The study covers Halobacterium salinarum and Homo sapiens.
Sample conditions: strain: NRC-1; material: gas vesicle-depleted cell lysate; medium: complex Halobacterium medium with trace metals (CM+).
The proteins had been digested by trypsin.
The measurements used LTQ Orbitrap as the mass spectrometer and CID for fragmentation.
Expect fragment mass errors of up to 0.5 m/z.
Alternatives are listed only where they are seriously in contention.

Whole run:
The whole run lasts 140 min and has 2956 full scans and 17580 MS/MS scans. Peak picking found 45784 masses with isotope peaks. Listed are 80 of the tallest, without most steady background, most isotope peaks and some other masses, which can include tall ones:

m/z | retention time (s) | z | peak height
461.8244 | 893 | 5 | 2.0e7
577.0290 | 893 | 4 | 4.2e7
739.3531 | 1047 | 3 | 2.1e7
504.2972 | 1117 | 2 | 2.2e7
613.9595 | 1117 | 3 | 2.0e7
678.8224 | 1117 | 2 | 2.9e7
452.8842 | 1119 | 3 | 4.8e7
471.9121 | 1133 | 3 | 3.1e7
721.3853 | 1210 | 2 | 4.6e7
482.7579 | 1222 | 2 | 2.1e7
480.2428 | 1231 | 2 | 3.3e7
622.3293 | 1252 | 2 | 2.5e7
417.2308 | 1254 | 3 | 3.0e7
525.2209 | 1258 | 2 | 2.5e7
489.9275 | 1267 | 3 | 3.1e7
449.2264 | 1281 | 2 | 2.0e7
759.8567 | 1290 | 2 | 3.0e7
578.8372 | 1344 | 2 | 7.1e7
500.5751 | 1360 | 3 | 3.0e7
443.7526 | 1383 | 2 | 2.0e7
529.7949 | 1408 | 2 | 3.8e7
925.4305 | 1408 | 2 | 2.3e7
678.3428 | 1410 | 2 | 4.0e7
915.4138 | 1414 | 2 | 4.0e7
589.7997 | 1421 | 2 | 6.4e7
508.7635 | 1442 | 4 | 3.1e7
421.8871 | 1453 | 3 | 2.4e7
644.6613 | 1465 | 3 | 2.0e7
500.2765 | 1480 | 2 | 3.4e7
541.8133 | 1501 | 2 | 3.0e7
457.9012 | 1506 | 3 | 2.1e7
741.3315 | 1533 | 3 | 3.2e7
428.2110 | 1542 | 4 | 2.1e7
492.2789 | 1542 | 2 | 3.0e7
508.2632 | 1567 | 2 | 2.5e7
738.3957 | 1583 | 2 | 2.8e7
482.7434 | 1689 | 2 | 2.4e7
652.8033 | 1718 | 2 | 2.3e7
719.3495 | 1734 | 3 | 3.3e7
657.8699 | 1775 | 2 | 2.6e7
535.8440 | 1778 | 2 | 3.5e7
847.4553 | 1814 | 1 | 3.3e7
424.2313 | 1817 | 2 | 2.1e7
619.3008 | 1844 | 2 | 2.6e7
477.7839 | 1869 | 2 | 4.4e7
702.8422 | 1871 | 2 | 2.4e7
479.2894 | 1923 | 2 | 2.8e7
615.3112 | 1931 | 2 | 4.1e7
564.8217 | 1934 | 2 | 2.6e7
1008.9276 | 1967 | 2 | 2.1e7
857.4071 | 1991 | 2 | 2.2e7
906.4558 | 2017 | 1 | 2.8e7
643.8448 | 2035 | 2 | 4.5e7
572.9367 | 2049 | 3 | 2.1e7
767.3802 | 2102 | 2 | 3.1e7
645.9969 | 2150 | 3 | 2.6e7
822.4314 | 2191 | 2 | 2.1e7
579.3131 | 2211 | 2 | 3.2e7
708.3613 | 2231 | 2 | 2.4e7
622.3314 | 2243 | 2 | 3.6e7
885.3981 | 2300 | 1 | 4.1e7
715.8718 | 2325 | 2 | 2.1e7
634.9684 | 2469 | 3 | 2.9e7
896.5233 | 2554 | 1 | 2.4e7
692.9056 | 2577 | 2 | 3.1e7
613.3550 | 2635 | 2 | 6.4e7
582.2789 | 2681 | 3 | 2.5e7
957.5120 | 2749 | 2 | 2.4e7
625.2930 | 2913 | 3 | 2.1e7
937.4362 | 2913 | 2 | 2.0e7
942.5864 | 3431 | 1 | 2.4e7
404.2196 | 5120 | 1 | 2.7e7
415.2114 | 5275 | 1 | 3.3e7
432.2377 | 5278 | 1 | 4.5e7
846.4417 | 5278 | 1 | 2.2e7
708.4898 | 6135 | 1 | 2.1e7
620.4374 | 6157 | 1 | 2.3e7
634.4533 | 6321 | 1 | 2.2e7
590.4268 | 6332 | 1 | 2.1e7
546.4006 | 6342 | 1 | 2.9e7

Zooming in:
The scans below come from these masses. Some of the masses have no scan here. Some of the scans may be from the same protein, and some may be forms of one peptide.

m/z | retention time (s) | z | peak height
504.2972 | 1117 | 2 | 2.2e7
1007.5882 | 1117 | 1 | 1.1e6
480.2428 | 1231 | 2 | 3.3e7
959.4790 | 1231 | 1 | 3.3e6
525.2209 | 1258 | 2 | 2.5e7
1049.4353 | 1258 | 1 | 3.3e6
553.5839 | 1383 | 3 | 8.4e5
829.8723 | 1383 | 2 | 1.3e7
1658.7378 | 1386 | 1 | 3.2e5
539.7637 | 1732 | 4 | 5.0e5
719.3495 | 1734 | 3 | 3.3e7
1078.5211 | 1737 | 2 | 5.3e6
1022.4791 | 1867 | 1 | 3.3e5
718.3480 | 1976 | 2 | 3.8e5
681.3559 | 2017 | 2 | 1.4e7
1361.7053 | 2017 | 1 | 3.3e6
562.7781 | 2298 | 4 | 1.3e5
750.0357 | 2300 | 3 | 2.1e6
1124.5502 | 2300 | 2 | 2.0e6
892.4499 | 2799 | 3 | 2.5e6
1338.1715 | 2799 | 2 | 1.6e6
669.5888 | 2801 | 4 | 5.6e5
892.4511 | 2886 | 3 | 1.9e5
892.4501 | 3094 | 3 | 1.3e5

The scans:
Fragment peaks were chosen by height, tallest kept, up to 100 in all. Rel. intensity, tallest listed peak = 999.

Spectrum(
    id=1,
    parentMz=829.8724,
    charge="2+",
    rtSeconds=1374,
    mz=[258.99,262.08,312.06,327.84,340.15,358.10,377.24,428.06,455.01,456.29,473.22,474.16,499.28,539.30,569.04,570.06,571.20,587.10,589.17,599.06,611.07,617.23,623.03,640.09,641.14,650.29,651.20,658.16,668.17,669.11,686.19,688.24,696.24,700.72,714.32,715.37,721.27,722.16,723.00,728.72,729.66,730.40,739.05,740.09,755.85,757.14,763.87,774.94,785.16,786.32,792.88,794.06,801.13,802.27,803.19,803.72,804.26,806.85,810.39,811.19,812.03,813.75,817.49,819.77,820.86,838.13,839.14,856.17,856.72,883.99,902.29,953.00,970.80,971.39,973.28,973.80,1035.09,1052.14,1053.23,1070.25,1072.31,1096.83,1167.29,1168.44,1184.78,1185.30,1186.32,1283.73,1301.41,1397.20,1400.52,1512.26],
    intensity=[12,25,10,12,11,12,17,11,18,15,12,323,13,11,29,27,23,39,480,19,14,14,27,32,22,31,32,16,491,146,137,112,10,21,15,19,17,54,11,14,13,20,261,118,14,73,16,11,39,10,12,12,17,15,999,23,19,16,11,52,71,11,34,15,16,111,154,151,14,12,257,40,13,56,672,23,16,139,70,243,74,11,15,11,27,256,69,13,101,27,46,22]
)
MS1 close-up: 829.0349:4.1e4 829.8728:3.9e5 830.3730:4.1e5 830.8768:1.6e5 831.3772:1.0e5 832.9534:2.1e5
Possible identities:
* EEVDNVAVDVDPDDK (prob. 99%)
Source protein: Thermosome subunit beta (thsB, Q9HNI0)
Interpreted peaks: 803.19 [y7], 973.28 [y9], 668.17 [b6-H2O], 589.17 [y5], 474.16 [y4], 739.05 [b7-H2O], 902.29 [y8], 1185.30 [b11], 1070.25 [b10], 839.14 [b8-NH3], 856.17 [b8], 1052.14 [b10-H2O], 686.19 [b6], 740.09 [b7-H2O M+1], 688.24 [y6], 838.13 [b8-H2O], 1301.41 [y12], 1072.31 [y10], 757.14 [b7], 971.39 [b9], 1400.52 [y13], 587.10 [b5], 785.16 [y7-H2O], 651.20 [y12++], 569.04 [b5-H2O], 262.08 [y2], 700.72 [y13++], 786.32 [y7-H2O M+1]

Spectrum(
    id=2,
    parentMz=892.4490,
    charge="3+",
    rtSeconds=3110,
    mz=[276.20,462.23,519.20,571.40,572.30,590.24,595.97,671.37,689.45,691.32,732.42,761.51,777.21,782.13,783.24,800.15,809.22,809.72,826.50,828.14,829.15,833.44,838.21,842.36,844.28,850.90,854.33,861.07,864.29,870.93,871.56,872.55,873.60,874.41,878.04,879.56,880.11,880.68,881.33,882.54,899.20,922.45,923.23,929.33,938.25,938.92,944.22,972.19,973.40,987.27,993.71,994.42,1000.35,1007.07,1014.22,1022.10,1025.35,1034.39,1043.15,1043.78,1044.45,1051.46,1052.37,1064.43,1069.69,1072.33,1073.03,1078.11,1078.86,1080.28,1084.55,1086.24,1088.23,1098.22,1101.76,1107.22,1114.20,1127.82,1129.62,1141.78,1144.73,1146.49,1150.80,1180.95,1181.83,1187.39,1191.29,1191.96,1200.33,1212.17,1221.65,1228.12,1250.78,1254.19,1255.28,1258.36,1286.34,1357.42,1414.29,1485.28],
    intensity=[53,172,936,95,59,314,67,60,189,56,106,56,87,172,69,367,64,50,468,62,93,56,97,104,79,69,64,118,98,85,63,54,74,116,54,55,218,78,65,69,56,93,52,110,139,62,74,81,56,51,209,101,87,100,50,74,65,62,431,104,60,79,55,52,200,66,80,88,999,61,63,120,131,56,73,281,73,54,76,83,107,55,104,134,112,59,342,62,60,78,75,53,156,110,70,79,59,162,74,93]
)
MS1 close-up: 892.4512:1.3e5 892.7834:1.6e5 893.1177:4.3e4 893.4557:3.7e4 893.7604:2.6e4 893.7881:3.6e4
Possible identities:
* TNVLDASVVTDLDAASEADVVAGSVTR (prob. 90%)
Source protein: Thermosome subunit beta (thsB, Q9HNI0)
Interpreted peaks: 1078.86 [b22++], 519.20 [y5], 1043.15 [b21++], 800.15 [b8], 590.24 [y6], 689.45 [y7], 462.23 [y4], 938.25 [y19++], 1180.95 [y24++], 842.36 [b17-H2O++], 994.42 [b20++], 838.21 [y17++], 1000.35 [b10], 1034.39 [b21-H2O++], 671.37 [y7-H2O], 276.20 [y2]

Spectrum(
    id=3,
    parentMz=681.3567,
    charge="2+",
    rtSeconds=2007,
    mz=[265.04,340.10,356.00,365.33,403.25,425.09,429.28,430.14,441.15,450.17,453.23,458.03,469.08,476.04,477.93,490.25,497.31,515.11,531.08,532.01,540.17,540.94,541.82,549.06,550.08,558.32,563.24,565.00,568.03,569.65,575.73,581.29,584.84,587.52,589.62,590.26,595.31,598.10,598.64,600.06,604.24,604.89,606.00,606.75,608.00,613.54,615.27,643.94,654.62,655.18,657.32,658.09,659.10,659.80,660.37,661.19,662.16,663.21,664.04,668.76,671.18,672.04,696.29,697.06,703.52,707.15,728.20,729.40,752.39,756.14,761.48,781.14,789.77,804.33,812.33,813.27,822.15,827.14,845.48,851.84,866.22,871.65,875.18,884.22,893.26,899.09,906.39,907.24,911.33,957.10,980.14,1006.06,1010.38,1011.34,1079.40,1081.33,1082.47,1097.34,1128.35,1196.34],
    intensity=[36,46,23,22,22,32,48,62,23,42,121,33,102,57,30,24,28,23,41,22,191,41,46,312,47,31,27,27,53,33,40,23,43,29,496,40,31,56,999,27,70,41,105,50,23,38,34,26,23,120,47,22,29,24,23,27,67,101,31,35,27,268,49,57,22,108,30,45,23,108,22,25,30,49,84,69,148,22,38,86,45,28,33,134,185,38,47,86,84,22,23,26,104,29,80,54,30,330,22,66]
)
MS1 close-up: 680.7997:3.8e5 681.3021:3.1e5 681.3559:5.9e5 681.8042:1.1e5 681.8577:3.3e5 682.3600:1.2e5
Possible identities:
* VQQIADTGANVVF (prob. 99%)
Source protein: Thermosome subunit beta (thsB, Q9HNI0)
Interpreted peaks: 1097.34 [b11], 549.06 [y5], 672.04 [parent-H2O++], 540.17 [b5], 893.26 [y9], 822.15 [y8], 884.22 [b9], 655.18 [b6], 707.15 [y7], 756.14 [b7], 606.00 [y6], 469.08 [b4], 1079.40 [b11-H2O], 1196.34 [b12], 550.08 [y5 M+1], 866.22 [b9-H2O], 531.08 [y5-H2O], 265.04 [y2], 875.18 [y9-H2O], 441.15 [a4], 356.00 [b3]

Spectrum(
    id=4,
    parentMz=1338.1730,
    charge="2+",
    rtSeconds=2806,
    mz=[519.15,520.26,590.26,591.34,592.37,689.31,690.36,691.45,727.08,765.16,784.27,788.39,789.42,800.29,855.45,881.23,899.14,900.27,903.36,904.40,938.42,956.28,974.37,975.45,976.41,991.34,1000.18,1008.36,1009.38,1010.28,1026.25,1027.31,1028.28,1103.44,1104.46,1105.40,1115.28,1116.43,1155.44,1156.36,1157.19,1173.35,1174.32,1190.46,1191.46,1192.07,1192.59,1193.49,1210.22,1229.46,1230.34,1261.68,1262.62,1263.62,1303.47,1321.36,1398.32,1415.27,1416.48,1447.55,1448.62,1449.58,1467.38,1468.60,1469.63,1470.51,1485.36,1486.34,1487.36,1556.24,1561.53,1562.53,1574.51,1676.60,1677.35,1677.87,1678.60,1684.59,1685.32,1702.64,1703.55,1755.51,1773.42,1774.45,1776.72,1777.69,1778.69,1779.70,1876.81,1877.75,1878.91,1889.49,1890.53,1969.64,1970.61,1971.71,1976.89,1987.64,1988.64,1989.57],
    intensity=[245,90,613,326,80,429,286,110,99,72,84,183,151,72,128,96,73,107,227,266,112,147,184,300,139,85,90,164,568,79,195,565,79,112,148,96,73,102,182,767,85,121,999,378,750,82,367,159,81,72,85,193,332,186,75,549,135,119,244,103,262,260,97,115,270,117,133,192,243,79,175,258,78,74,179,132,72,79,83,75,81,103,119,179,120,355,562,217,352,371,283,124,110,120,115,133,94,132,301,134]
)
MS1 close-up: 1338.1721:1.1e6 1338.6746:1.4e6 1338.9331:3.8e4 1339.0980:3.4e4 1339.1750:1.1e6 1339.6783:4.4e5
Same neutral mass as scan 2, in a different charge state, but 5 min earlier. The peaks in common include that scan's b8, y5, y6, y7 and y19++.
Possible identities:
* TNVLDASVVTDLDAASEADVVAGSVTR (prob. 99%)
Source protein: Thermosome subunit beta (thsB, Q9HNI0)
Interpreted peaks: 590.26 [y6], 689.31 [y7], 1190.46 [y12], 519.15 [y5], 903.36 [y9], 1261.68 [y13], 974.37 [y10], 788.39 [y8], 1776.72 [y18], 1468.60 [b15-NH3], 1103.44 [y11], 938.42 [y19++], 1447.55 [y15], 520.26 [y5 M+1], 1684.59 [b17-NH3], 800.29 [b8]

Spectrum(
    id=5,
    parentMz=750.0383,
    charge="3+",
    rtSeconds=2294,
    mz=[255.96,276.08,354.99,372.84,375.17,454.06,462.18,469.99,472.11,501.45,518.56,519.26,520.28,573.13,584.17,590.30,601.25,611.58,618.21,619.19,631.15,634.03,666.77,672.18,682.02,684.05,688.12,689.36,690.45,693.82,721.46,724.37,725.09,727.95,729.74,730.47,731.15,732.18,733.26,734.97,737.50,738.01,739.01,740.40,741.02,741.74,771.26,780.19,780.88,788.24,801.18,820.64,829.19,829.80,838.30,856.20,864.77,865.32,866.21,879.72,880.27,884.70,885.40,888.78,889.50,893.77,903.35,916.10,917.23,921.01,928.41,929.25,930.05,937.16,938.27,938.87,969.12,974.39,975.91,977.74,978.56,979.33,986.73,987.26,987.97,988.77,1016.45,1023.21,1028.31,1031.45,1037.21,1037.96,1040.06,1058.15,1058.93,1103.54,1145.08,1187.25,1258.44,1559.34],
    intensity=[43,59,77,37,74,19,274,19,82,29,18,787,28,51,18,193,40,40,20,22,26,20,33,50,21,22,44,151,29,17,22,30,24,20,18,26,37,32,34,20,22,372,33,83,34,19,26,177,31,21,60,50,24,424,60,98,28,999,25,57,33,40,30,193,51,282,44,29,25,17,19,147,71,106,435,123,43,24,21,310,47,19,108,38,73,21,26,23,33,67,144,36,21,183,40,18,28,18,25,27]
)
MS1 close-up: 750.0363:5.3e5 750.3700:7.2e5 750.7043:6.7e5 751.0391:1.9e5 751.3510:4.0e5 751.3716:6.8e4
Against scan 2, this peptide measures about 427.23 Da lighter. Recurring here: that scan's y2, y4, y5, y6, y7, y17++ and y19++. Moved by the same mass, divided by the ion's charge: that scan's b21++ to 829.80 (b17++ here), b22++ to 865.32 (b18++ here).
Possible identities:
* DASVVTDLDAASEADVVAGSVTR (prob. 99%)
Source protein: Thermosome subunit beta (thsB, Q9HNI0)
Interpreted peaks: 865.32 [b18++], 519.26 [y5], 938.27 [y19++], 829.80 [b17++], 977.74 [b21-H2O++], 893.77 [b19++], 462.18 [y4], 590.30 [y6], 888.78 [y18++], 1058.15 [y22-H2O++], 780.19 [b16++], 689.36 [y7], 1037.21 [b22++], 986.73 [b21++], 937.16 [b20++], 856.20 [b18-H2O++], 472.11 [b5], 375.17 [y3], 1031.45 [y21++], 838.30 [y17++], 276.08 [y2], 903.35 [y9], 666.77 [y14++], 724.37 [y15++], 690.45 [y7 M+1], 520.28 [y5 M+1], 974.39 [y10], 1103.54 [y11]

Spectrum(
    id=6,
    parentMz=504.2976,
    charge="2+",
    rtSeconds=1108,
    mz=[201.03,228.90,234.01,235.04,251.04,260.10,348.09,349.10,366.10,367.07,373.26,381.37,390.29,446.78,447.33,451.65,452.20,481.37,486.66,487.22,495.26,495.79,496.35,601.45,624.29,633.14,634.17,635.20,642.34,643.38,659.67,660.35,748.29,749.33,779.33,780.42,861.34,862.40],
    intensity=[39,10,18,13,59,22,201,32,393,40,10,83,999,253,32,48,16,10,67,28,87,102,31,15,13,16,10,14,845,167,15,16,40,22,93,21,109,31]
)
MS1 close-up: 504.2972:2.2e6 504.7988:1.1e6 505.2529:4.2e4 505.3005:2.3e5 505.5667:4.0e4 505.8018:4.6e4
Possible identities:
* DIHPTAIIK (prob. 99%)
Source protein: Thermosome subunit beta (thsB, Q9HNI0)
Interpreted peaks: 390.29 [y7++], 642.34 [y6], 366.10 [b3], 446.78 [y8++], 348.09 [b3-H2O], 643.38 [y6 M+1], 861.34 [b8], 779.33 [y7], 495.26 [parent-H2O++], 381.37 [y7-H2O++], 748.29 [b7], 367.07 [b3 M+1], 201.03 [a2], 862.40 [b8 M+1], 749.33 [b7 M+1], 260.10 [y2], 780.42 [y7 M+1], 635.20 [b6]

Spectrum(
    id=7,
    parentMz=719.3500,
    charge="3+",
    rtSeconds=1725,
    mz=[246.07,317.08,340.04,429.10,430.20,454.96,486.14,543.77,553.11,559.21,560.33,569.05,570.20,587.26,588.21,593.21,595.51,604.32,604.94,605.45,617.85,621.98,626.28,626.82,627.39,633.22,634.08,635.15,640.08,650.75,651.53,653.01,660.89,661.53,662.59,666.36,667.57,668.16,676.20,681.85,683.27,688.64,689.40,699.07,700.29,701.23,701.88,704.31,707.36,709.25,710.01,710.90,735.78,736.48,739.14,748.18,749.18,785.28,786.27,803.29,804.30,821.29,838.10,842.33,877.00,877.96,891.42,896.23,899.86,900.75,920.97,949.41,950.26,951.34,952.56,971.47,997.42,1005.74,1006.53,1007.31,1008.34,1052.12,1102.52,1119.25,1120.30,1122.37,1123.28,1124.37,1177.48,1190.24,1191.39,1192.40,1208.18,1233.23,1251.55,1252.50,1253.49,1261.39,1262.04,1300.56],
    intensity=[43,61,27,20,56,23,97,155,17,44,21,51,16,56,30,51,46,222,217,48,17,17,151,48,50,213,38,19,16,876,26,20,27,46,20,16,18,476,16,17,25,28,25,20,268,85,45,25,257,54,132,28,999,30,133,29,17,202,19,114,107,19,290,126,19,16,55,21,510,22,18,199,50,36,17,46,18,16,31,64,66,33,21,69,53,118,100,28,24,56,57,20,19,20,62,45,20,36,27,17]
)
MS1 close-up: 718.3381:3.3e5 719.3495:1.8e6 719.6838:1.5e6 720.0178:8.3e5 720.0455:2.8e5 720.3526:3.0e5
Compared with scan 1, this peptide measures about 497.30 Da heavier. Recurring here: that scan's b5. Moved by the same mass, divided by the ion's charge: that scan's y12++ to 899.86 (y16++ here), y13++ to 949.41 (y17++ here).
Possible identities:
* EEVDNVAVDVDPDDKDLIR (prob. 99%)
Source protein: Thermosome subunit beta (thsB, Q9HNI0)
Interpreted peaks: 735.78 [y13++], 650.75 [y11++], 899.86 [y16++], 668.16 [b6-H2O], 700.29 [y12++], 785.28 [y14++], 949.41 [y17++], 543.77 [y9++], 626.28 [y5-H2O], 842.33 [y15++], 486.14 [b9++ or y8++], 587.26 [b5]

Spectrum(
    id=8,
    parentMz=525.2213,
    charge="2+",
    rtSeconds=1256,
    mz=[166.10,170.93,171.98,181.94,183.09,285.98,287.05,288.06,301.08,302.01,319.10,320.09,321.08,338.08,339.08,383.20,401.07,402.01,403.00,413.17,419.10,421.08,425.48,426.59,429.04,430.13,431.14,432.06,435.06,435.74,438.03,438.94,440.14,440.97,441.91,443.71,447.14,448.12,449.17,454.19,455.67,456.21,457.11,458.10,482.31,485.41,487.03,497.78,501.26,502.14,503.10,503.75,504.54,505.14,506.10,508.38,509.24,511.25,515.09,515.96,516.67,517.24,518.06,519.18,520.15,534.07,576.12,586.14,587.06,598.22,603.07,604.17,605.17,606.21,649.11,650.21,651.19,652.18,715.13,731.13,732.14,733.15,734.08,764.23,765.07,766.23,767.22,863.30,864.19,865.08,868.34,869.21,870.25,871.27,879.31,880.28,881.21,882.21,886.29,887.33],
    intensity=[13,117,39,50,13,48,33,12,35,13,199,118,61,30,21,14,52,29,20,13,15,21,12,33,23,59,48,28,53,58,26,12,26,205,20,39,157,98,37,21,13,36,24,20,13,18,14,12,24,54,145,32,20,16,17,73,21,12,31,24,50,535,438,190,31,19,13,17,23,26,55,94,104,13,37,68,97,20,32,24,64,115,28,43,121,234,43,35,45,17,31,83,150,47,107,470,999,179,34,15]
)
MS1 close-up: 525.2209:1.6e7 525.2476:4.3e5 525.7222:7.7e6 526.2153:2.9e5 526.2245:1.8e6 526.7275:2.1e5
Possible identities:
* GIDDMAQHY (prob. 99%)
Source protein: Thermosome subunit beta (thsB, Q9HNI0) (or a close relative)
Interpreted peaks: 319.10 [y2], 447.14 [y3], 170.93 [b2], 879.31 [y7], 430.13 [y3-NH3], 401.07 [b4], 181.94 [y1], 764.23 [y6], 301.08 [y2-H2O], 868.34 [b8]

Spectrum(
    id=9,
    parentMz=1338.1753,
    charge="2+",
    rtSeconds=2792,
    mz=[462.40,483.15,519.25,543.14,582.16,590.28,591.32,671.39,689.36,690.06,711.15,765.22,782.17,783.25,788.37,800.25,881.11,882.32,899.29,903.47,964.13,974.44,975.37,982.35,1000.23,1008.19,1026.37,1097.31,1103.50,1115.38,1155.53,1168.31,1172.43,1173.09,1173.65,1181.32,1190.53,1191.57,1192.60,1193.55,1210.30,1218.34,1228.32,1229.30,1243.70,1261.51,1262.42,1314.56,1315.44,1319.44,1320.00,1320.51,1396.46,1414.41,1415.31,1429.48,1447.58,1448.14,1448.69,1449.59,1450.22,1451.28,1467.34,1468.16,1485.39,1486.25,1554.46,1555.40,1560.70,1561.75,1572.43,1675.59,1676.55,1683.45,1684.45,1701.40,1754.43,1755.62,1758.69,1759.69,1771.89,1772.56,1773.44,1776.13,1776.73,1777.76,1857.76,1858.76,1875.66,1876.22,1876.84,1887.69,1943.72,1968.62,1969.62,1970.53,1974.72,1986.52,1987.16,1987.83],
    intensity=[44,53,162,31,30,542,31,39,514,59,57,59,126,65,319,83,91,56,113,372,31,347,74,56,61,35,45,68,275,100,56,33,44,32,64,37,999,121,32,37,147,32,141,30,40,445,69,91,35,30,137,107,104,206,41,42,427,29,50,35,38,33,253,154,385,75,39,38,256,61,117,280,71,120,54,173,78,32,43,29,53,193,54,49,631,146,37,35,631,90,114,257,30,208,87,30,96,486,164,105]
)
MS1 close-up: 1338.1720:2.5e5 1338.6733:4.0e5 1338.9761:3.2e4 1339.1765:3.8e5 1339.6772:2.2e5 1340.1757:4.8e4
Same precursor as scan 4 and at about the same time. Shared peaks include scan 4's y8, y9, y10, y11, y12, y13, y15 and y18.
Possible identities:
* TNVLDASVVTDLDAASEADVVAGSVTR (prob. 99%)
Source protein: Thermosome subunit beta (thsB, Q9HNI0)
Interpreted peaks: 1190.53 [y12], 1776.73 [y18], 1875.66 [y19], 590.28 [y6], 689.36 [y7], 1261.51 [y13], 1447.58 [y15], 1485.39 [b15], 903.47 [y9], 974.44 [y10], 788.37 [y8], 1675.59 [y17], 1103.50 [y11], 1887.69 [b19], 1560.70 [y16], 1414.41 [b14], 1772.56 [b18], 519.25 [y5], 1777.76 [y18 M+1], 1228.32 [b12], 782.17 [b8-H2O], 1191.57 [y12 M+1], 1572.43 [b16], 899.29 [b9], 1396.46 [b14-H2O], 1115.38 [b11], 1974.72 [y20], 1314.56 [y14-H2O], 800.25 [b8], 1486.25 [b15 M+1], 975.37 [y10 M+1], 1676.55 [y17 M+1], 1262.42 [y13 M+1], 1097.31 [b11-H2O], 1561.75 [y16 M+1], 1000.23 [b10], 982.35 [b10-H2O], 1773.44 [b18 M+1], 1758.69 [y18-H2O], 1429.48 [y15-H2O], 1415.31 [b14 M+1], 671.39 [y7-H2O], 1857.76 [y19-H2O], 543.14 [b5], 591.32 [y6 M+1], 1229.30 [b12 M+1]

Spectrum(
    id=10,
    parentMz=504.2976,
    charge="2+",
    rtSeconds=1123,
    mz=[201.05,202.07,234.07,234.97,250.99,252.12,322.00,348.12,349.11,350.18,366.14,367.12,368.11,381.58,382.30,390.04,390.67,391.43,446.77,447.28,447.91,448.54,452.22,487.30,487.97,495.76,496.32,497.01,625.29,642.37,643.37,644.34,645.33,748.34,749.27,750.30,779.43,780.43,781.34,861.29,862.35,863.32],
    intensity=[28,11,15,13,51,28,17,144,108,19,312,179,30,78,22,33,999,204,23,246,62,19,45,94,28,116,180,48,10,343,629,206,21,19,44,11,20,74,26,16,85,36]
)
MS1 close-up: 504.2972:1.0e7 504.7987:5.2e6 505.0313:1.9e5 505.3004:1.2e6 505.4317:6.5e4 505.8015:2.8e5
The same precursor as scan 6 and at about the same time. Shared peaks include that scan's b3, y6 and y7++.
Possible identities:
* DIHPTAIIK (prob. 99%)
Source protein: Thermosome subunit beta (thsB, Q9HNI0)
Interpreted peaks: 390.67 [y7++], 642.37 [y6], 366.14 [b3], 447.28 [y8++], 348.12 [b3-H2O], 201.05 [a2]

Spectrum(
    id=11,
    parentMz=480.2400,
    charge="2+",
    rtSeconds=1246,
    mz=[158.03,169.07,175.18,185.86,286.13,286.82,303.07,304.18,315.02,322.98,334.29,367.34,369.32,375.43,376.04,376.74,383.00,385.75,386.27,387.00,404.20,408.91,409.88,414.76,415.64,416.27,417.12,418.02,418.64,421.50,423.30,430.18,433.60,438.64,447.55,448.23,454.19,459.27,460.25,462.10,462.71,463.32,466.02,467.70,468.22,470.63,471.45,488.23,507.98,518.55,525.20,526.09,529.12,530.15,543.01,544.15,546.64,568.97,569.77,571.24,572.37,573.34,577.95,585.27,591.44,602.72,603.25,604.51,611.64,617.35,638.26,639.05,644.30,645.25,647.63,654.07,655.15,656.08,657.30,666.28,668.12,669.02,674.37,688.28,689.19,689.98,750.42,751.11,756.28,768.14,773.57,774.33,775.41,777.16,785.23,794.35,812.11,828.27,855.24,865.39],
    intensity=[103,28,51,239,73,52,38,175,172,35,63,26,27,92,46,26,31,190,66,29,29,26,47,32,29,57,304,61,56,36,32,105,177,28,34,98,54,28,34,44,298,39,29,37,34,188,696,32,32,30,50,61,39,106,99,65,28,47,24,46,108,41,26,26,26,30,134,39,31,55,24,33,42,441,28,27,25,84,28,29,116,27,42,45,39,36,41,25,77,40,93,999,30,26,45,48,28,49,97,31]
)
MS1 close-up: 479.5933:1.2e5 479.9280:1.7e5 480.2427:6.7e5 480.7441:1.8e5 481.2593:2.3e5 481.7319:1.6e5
Possible identities:
* NAEDLLER (prob. 90%)
Source protein: Thermosome subunit beta (thsB, Q9HNI0)
Interpreted peaks: 774.33 [y6], 471.45 [parent-H2O++], 645.25 [y5], 417.12 [y3], 185.86 [b2], 304.18 [y2], 315.02 [b3], 530.15 [y4], 430.18 [b4], 158.03 [a2 or y1-NH3], 543.01 [b5], 656.08 [b6], 756.28 [y6-H2O], 418.02 [y3 M+1], 526.09 [b5-NH3], 525.20 [b5-H2O], 785.23 [b7], 775.41 [y6 M+1], 638.26 [b6-H2O]

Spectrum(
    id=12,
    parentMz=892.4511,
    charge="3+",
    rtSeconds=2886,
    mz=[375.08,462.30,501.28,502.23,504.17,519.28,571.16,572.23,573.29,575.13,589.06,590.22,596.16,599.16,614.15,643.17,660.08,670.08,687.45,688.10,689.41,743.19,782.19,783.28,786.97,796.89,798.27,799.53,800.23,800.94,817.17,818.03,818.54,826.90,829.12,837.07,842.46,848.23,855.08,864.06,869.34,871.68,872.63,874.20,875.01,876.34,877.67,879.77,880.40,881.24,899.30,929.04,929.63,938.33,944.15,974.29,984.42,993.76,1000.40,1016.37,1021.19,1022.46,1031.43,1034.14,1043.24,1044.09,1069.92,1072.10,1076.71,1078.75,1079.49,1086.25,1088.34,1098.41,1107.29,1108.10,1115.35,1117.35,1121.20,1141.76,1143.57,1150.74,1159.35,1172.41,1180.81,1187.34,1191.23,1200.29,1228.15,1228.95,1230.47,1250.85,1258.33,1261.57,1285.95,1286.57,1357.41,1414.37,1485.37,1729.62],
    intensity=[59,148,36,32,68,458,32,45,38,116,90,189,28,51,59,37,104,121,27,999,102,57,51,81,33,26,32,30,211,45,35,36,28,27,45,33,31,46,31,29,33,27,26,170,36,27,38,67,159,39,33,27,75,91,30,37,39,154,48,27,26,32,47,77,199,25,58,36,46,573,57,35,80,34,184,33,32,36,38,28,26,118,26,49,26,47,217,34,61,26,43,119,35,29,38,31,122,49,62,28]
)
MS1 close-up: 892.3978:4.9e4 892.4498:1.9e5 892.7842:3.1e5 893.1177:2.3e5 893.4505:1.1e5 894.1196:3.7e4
Same neutral mass as scan 4, in a different charge state. Recurring here: that scan's y5, y6, y7, y13 and y19++.
Possible identities:
* TNVLDASVVTDLDAASEADVVAGSVTR (prob. 99%)
Source protein: Thermosome subunit beta (thsB, Q9HNI0)
Interpreted peaks: 1078.75 [b22++], 519.28 [y5], 590.22 [y6], 1107.29 [b23++], 880.40 [y18-NH3++ or y18-H2O++], 993.76 [b20++], 462.30 [y4], 689.41 [y7], 938.33 [y19++], 783.28 [b8-NH3], 501.28 [y5-H2O], 786.97 [b16++], 1261.57 [y13]

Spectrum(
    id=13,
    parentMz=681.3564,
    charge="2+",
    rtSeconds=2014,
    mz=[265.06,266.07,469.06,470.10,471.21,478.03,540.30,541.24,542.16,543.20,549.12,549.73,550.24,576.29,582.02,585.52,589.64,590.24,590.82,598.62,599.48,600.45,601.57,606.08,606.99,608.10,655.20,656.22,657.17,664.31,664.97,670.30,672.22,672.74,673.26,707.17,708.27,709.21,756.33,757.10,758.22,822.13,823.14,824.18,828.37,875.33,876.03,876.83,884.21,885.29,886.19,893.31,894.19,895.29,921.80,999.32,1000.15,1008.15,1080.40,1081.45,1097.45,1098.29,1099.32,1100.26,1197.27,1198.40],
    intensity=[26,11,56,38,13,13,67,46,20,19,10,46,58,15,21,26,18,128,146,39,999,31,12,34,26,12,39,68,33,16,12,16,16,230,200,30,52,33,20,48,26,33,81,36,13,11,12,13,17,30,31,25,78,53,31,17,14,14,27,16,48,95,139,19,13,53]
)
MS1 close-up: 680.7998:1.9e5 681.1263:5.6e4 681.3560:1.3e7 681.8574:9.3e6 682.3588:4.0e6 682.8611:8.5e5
Same precursor as scan 3 and at about the same time. Shared peaks include scan 3's b4, b5, b6, b11, y2, y6, y7 and y9.
Possible identities:
* VQQIADTGANVVF (prob. 90%)
Source protein: Thermosome subunit beta (thsB, Q9HNI0)
Interpreted peaks: 673.26 [parent-NH3++], 540.30 [b5], 469.06 [b4], 1097.45 [b11], 655.20 [b6], 606.08 [y6], 707.17 [y7], 1080.40 [b11-NH3], 265.06 [y2], 893.31 [y9], 1081.45 [b11-NH3 M+1]

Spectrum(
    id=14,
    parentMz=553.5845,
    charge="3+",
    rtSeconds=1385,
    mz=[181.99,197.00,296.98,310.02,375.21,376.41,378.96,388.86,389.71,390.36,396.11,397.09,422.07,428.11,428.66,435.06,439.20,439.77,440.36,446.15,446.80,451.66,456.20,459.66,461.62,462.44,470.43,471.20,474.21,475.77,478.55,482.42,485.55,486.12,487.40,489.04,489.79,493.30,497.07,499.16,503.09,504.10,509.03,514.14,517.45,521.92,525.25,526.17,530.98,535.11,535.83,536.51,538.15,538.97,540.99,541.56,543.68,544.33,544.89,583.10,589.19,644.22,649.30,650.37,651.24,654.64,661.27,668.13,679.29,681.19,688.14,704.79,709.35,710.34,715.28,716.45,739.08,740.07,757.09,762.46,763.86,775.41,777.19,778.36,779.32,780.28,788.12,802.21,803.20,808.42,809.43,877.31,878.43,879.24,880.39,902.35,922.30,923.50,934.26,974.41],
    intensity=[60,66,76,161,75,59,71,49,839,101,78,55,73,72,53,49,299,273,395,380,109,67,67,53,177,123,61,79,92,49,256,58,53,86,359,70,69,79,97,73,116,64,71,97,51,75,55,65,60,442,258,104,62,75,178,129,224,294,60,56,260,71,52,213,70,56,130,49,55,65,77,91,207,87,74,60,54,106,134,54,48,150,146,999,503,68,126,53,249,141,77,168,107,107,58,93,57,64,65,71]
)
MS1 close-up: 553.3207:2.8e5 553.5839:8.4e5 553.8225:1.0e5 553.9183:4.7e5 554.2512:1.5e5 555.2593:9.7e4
Same neutral mass as scan 1, at another charge and at about the same time. Shared peaks include scan 1's y4, y5, y6, y7 and y8.
Possible identities:
* EEVDNVAVDVDPDDK (prob. 90%)
Source protein: Thermosome subunit beta (thsB, Q9HNI0)
Interpreted peaks: 487.40 [y9++], 589.19 [y5], 535.83 [b10++], 803.20 [y7], 757.09 [b7 or b14++], 902.35 [y8], 474.21 [y4], 486.12 [b9++], 688.14 [y6], 451.66 [y8++]

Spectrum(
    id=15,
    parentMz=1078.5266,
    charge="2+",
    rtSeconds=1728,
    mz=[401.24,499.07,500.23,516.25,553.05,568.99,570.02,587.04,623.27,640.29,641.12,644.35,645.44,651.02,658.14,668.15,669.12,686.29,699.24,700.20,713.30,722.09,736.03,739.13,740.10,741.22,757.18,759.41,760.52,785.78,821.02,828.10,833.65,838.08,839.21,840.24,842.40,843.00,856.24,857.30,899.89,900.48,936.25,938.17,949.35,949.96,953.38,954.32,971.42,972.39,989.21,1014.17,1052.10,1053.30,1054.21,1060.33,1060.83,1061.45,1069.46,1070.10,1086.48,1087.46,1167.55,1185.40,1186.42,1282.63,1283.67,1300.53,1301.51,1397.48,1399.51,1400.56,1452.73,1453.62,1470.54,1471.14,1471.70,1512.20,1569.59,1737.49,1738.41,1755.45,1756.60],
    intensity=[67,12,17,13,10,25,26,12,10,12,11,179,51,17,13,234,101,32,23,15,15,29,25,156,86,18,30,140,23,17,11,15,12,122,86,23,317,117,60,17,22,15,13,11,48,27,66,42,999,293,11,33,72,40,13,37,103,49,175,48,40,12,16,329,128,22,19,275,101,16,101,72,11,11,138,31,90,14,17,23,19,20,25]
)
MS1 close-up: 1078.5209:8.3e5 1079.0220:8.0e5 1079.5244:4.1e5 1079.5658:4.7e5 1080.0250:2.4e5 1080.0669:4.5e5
Same neutral mass as scan 7, at another charge and at about the same time. Recurring here: scan 7's y13++, y15++, y16++ and y17++.
Possible identities:
* EEVDNVAVDVDPDDKDLIR (prob. 99%)
Source protein: Thermosome subunit beta (thsB, Q9HNI0)
Interpreted peaks: 971.42 [y8 or b9], 1185.40 [y10 or b11], 842.40 [y15++], 1300.53 [y11], 668.15 [b6-H2O], 644.35 [y5], 739.13 [b7-H2O], 759.41 [y6], 1470.54 [y13], 838.08 [b8-H2O], 1399.51 [y12], 1301.51 [y11 M+1], 1400.56 [y12 M+1], 401.24 [y3], 856.24 [b8], 645.44 [y5 M+1], 949.35 [y17++], 1086.48 [y9], 1014.17 [y18++], 686.29 [b6], 757.18 [b7], 570.02 [b5-NH3], 568.99 [b5-H2O], 736.03 [y13++], 1737.49 [b16-H2O], 760.52 [y6 M+1], 899.89 [y16++], 1738.41 [b16-H2O M+1], 1087.46 [y9 M+1]

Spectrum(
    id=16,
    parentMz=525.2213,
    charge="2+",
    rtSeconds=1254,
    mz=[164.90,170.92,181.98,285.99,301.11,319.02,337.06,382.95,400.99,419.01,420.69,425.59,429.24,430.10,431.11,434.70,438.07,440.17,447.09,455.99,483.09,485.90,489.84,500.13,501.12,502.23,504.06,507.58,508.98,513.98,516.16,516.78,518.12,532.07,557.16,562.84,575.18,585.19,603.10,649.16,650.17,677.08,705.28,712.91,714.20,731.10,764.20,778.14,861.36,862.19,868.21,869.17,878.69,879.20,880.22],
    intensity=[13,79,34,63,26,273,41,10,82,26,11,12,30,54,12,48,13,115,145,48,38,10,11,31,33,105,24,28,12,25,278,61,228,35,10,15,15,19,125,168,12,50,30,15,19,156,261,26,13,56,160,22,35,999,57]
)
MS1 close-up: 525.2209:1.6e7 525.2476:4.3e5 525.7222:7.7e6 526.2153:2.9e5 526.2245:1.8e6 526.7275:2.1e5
The same precursor as scan 8 and at about the same time. Recurring here: that scan's b2, b4, b8, y1, y2, y3, y6 and y7.
Possible identities:
* GIDDMAQHY (prob. 99%)
Source protein: Thermosome subunit beta (thsB, Q9HNI0) (or a close relative)
Interpreted peaks: 879.20 [y7], 516.16 [parent-H2O++], 319.02 [y2], 764.20 [y6], 518.12 [y4], 649.16 [y5], 868.21 [b8], 731.10 [b7], 447.09 [y3], 603.10 [b6], 440.17 [y7++], 400.99 [b4], 170.92 [b2], 285.99 [b3], 880.22 [y7 M+1], 862.19 [y7-NH3], 430.10 [y3-NH3], 532.07 [b5], 181.98 [y1], 501.12 [y4-NH3], 500.13 [y4-H2O], 513.98 [b5-H2O], 504.06 [a5], 869.17 [b8 M+1], 650.17 [y5 M+1], 431.11 [y3-NH3 M+1]

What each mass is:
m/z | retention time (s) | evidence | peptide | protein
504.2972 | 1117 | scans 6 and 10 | DIHPTAIIK | thsB
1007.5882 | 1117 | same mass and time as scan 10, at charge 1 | DIHPTAIIK | thsB
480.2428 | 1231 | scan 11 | NAEDLLER | thsB
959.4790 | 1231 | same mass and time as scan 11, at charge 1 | NAEDLLER | thsB
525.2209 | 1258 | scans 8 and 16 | GIDDMAQHY | thsB (or a close relative)
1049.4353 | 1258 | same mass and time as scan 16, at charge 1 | GIDDMAQHY | thsB (or a close relative)
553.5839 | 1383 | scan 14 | EEVDNVAVDVDPDDK | thsB
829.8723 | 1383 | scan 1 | EEVDNVAVDVDPDDK | thsB
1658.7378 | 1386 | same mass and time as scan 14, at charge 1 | EEVDNVAVDVDPDDK | thsB
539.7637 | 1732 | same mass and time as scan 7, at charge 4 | EEVDNVAVDVDPDDKDLIR | thsB
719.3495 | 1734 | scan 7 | EEVDNVAVDVDPDDKDLIR | thsB
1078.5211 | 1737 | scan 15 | EEVDNVAVDVDPDDKDLIR | thsB
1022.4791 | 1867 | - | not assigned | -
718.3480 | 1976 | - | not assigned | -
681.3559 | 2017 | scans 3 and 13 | VQQIADTGANVVF | thsB
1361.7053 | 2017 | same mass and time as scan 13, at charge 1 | VQQIADTGANVVF | thsB
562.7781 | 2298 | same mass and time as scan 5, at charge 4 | DASVVTDLDAASEADVVAGSVTR | thsB
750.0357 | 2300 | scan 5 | DASVVTDLDAASEADVVAGSVTR | thsB
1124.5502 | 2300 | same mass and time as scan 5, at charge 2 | DASVVTDLDAASEADVVAGSVTR | thsB
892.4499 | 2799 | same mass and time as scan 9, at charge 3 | TNVLDASVVTDLDAASEADVVAGSVTR | thsB
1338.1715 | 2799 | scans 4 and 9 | TNVLDASVVTDLDAASEADVVAGSVTR | thsB
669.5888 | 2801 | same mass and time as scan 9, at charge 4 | TNVLDASVVTDLDAASEADVVAGSVTR | thsB
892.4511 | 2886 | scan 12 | TNVLDASVVTDLDAASEADVVAGSVTR | thsB
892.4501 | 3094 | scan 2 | TNVLDASVVTDLDAASEADVVAGSVTR | thsB

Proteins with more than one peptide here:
- Scans 1, 2, 3, 4, 5, 6, 7, 8, 9, 10, 11, 12, 13, 14, 15 and 16: 8 peptides of Thermosome subunit beta (thsB, Q9HNI0). These scans cover residues 113-129, 140-158, 284-296, 300-308 and 329-355 of its 556 residues. 1 of the peptides could also come from a close relative.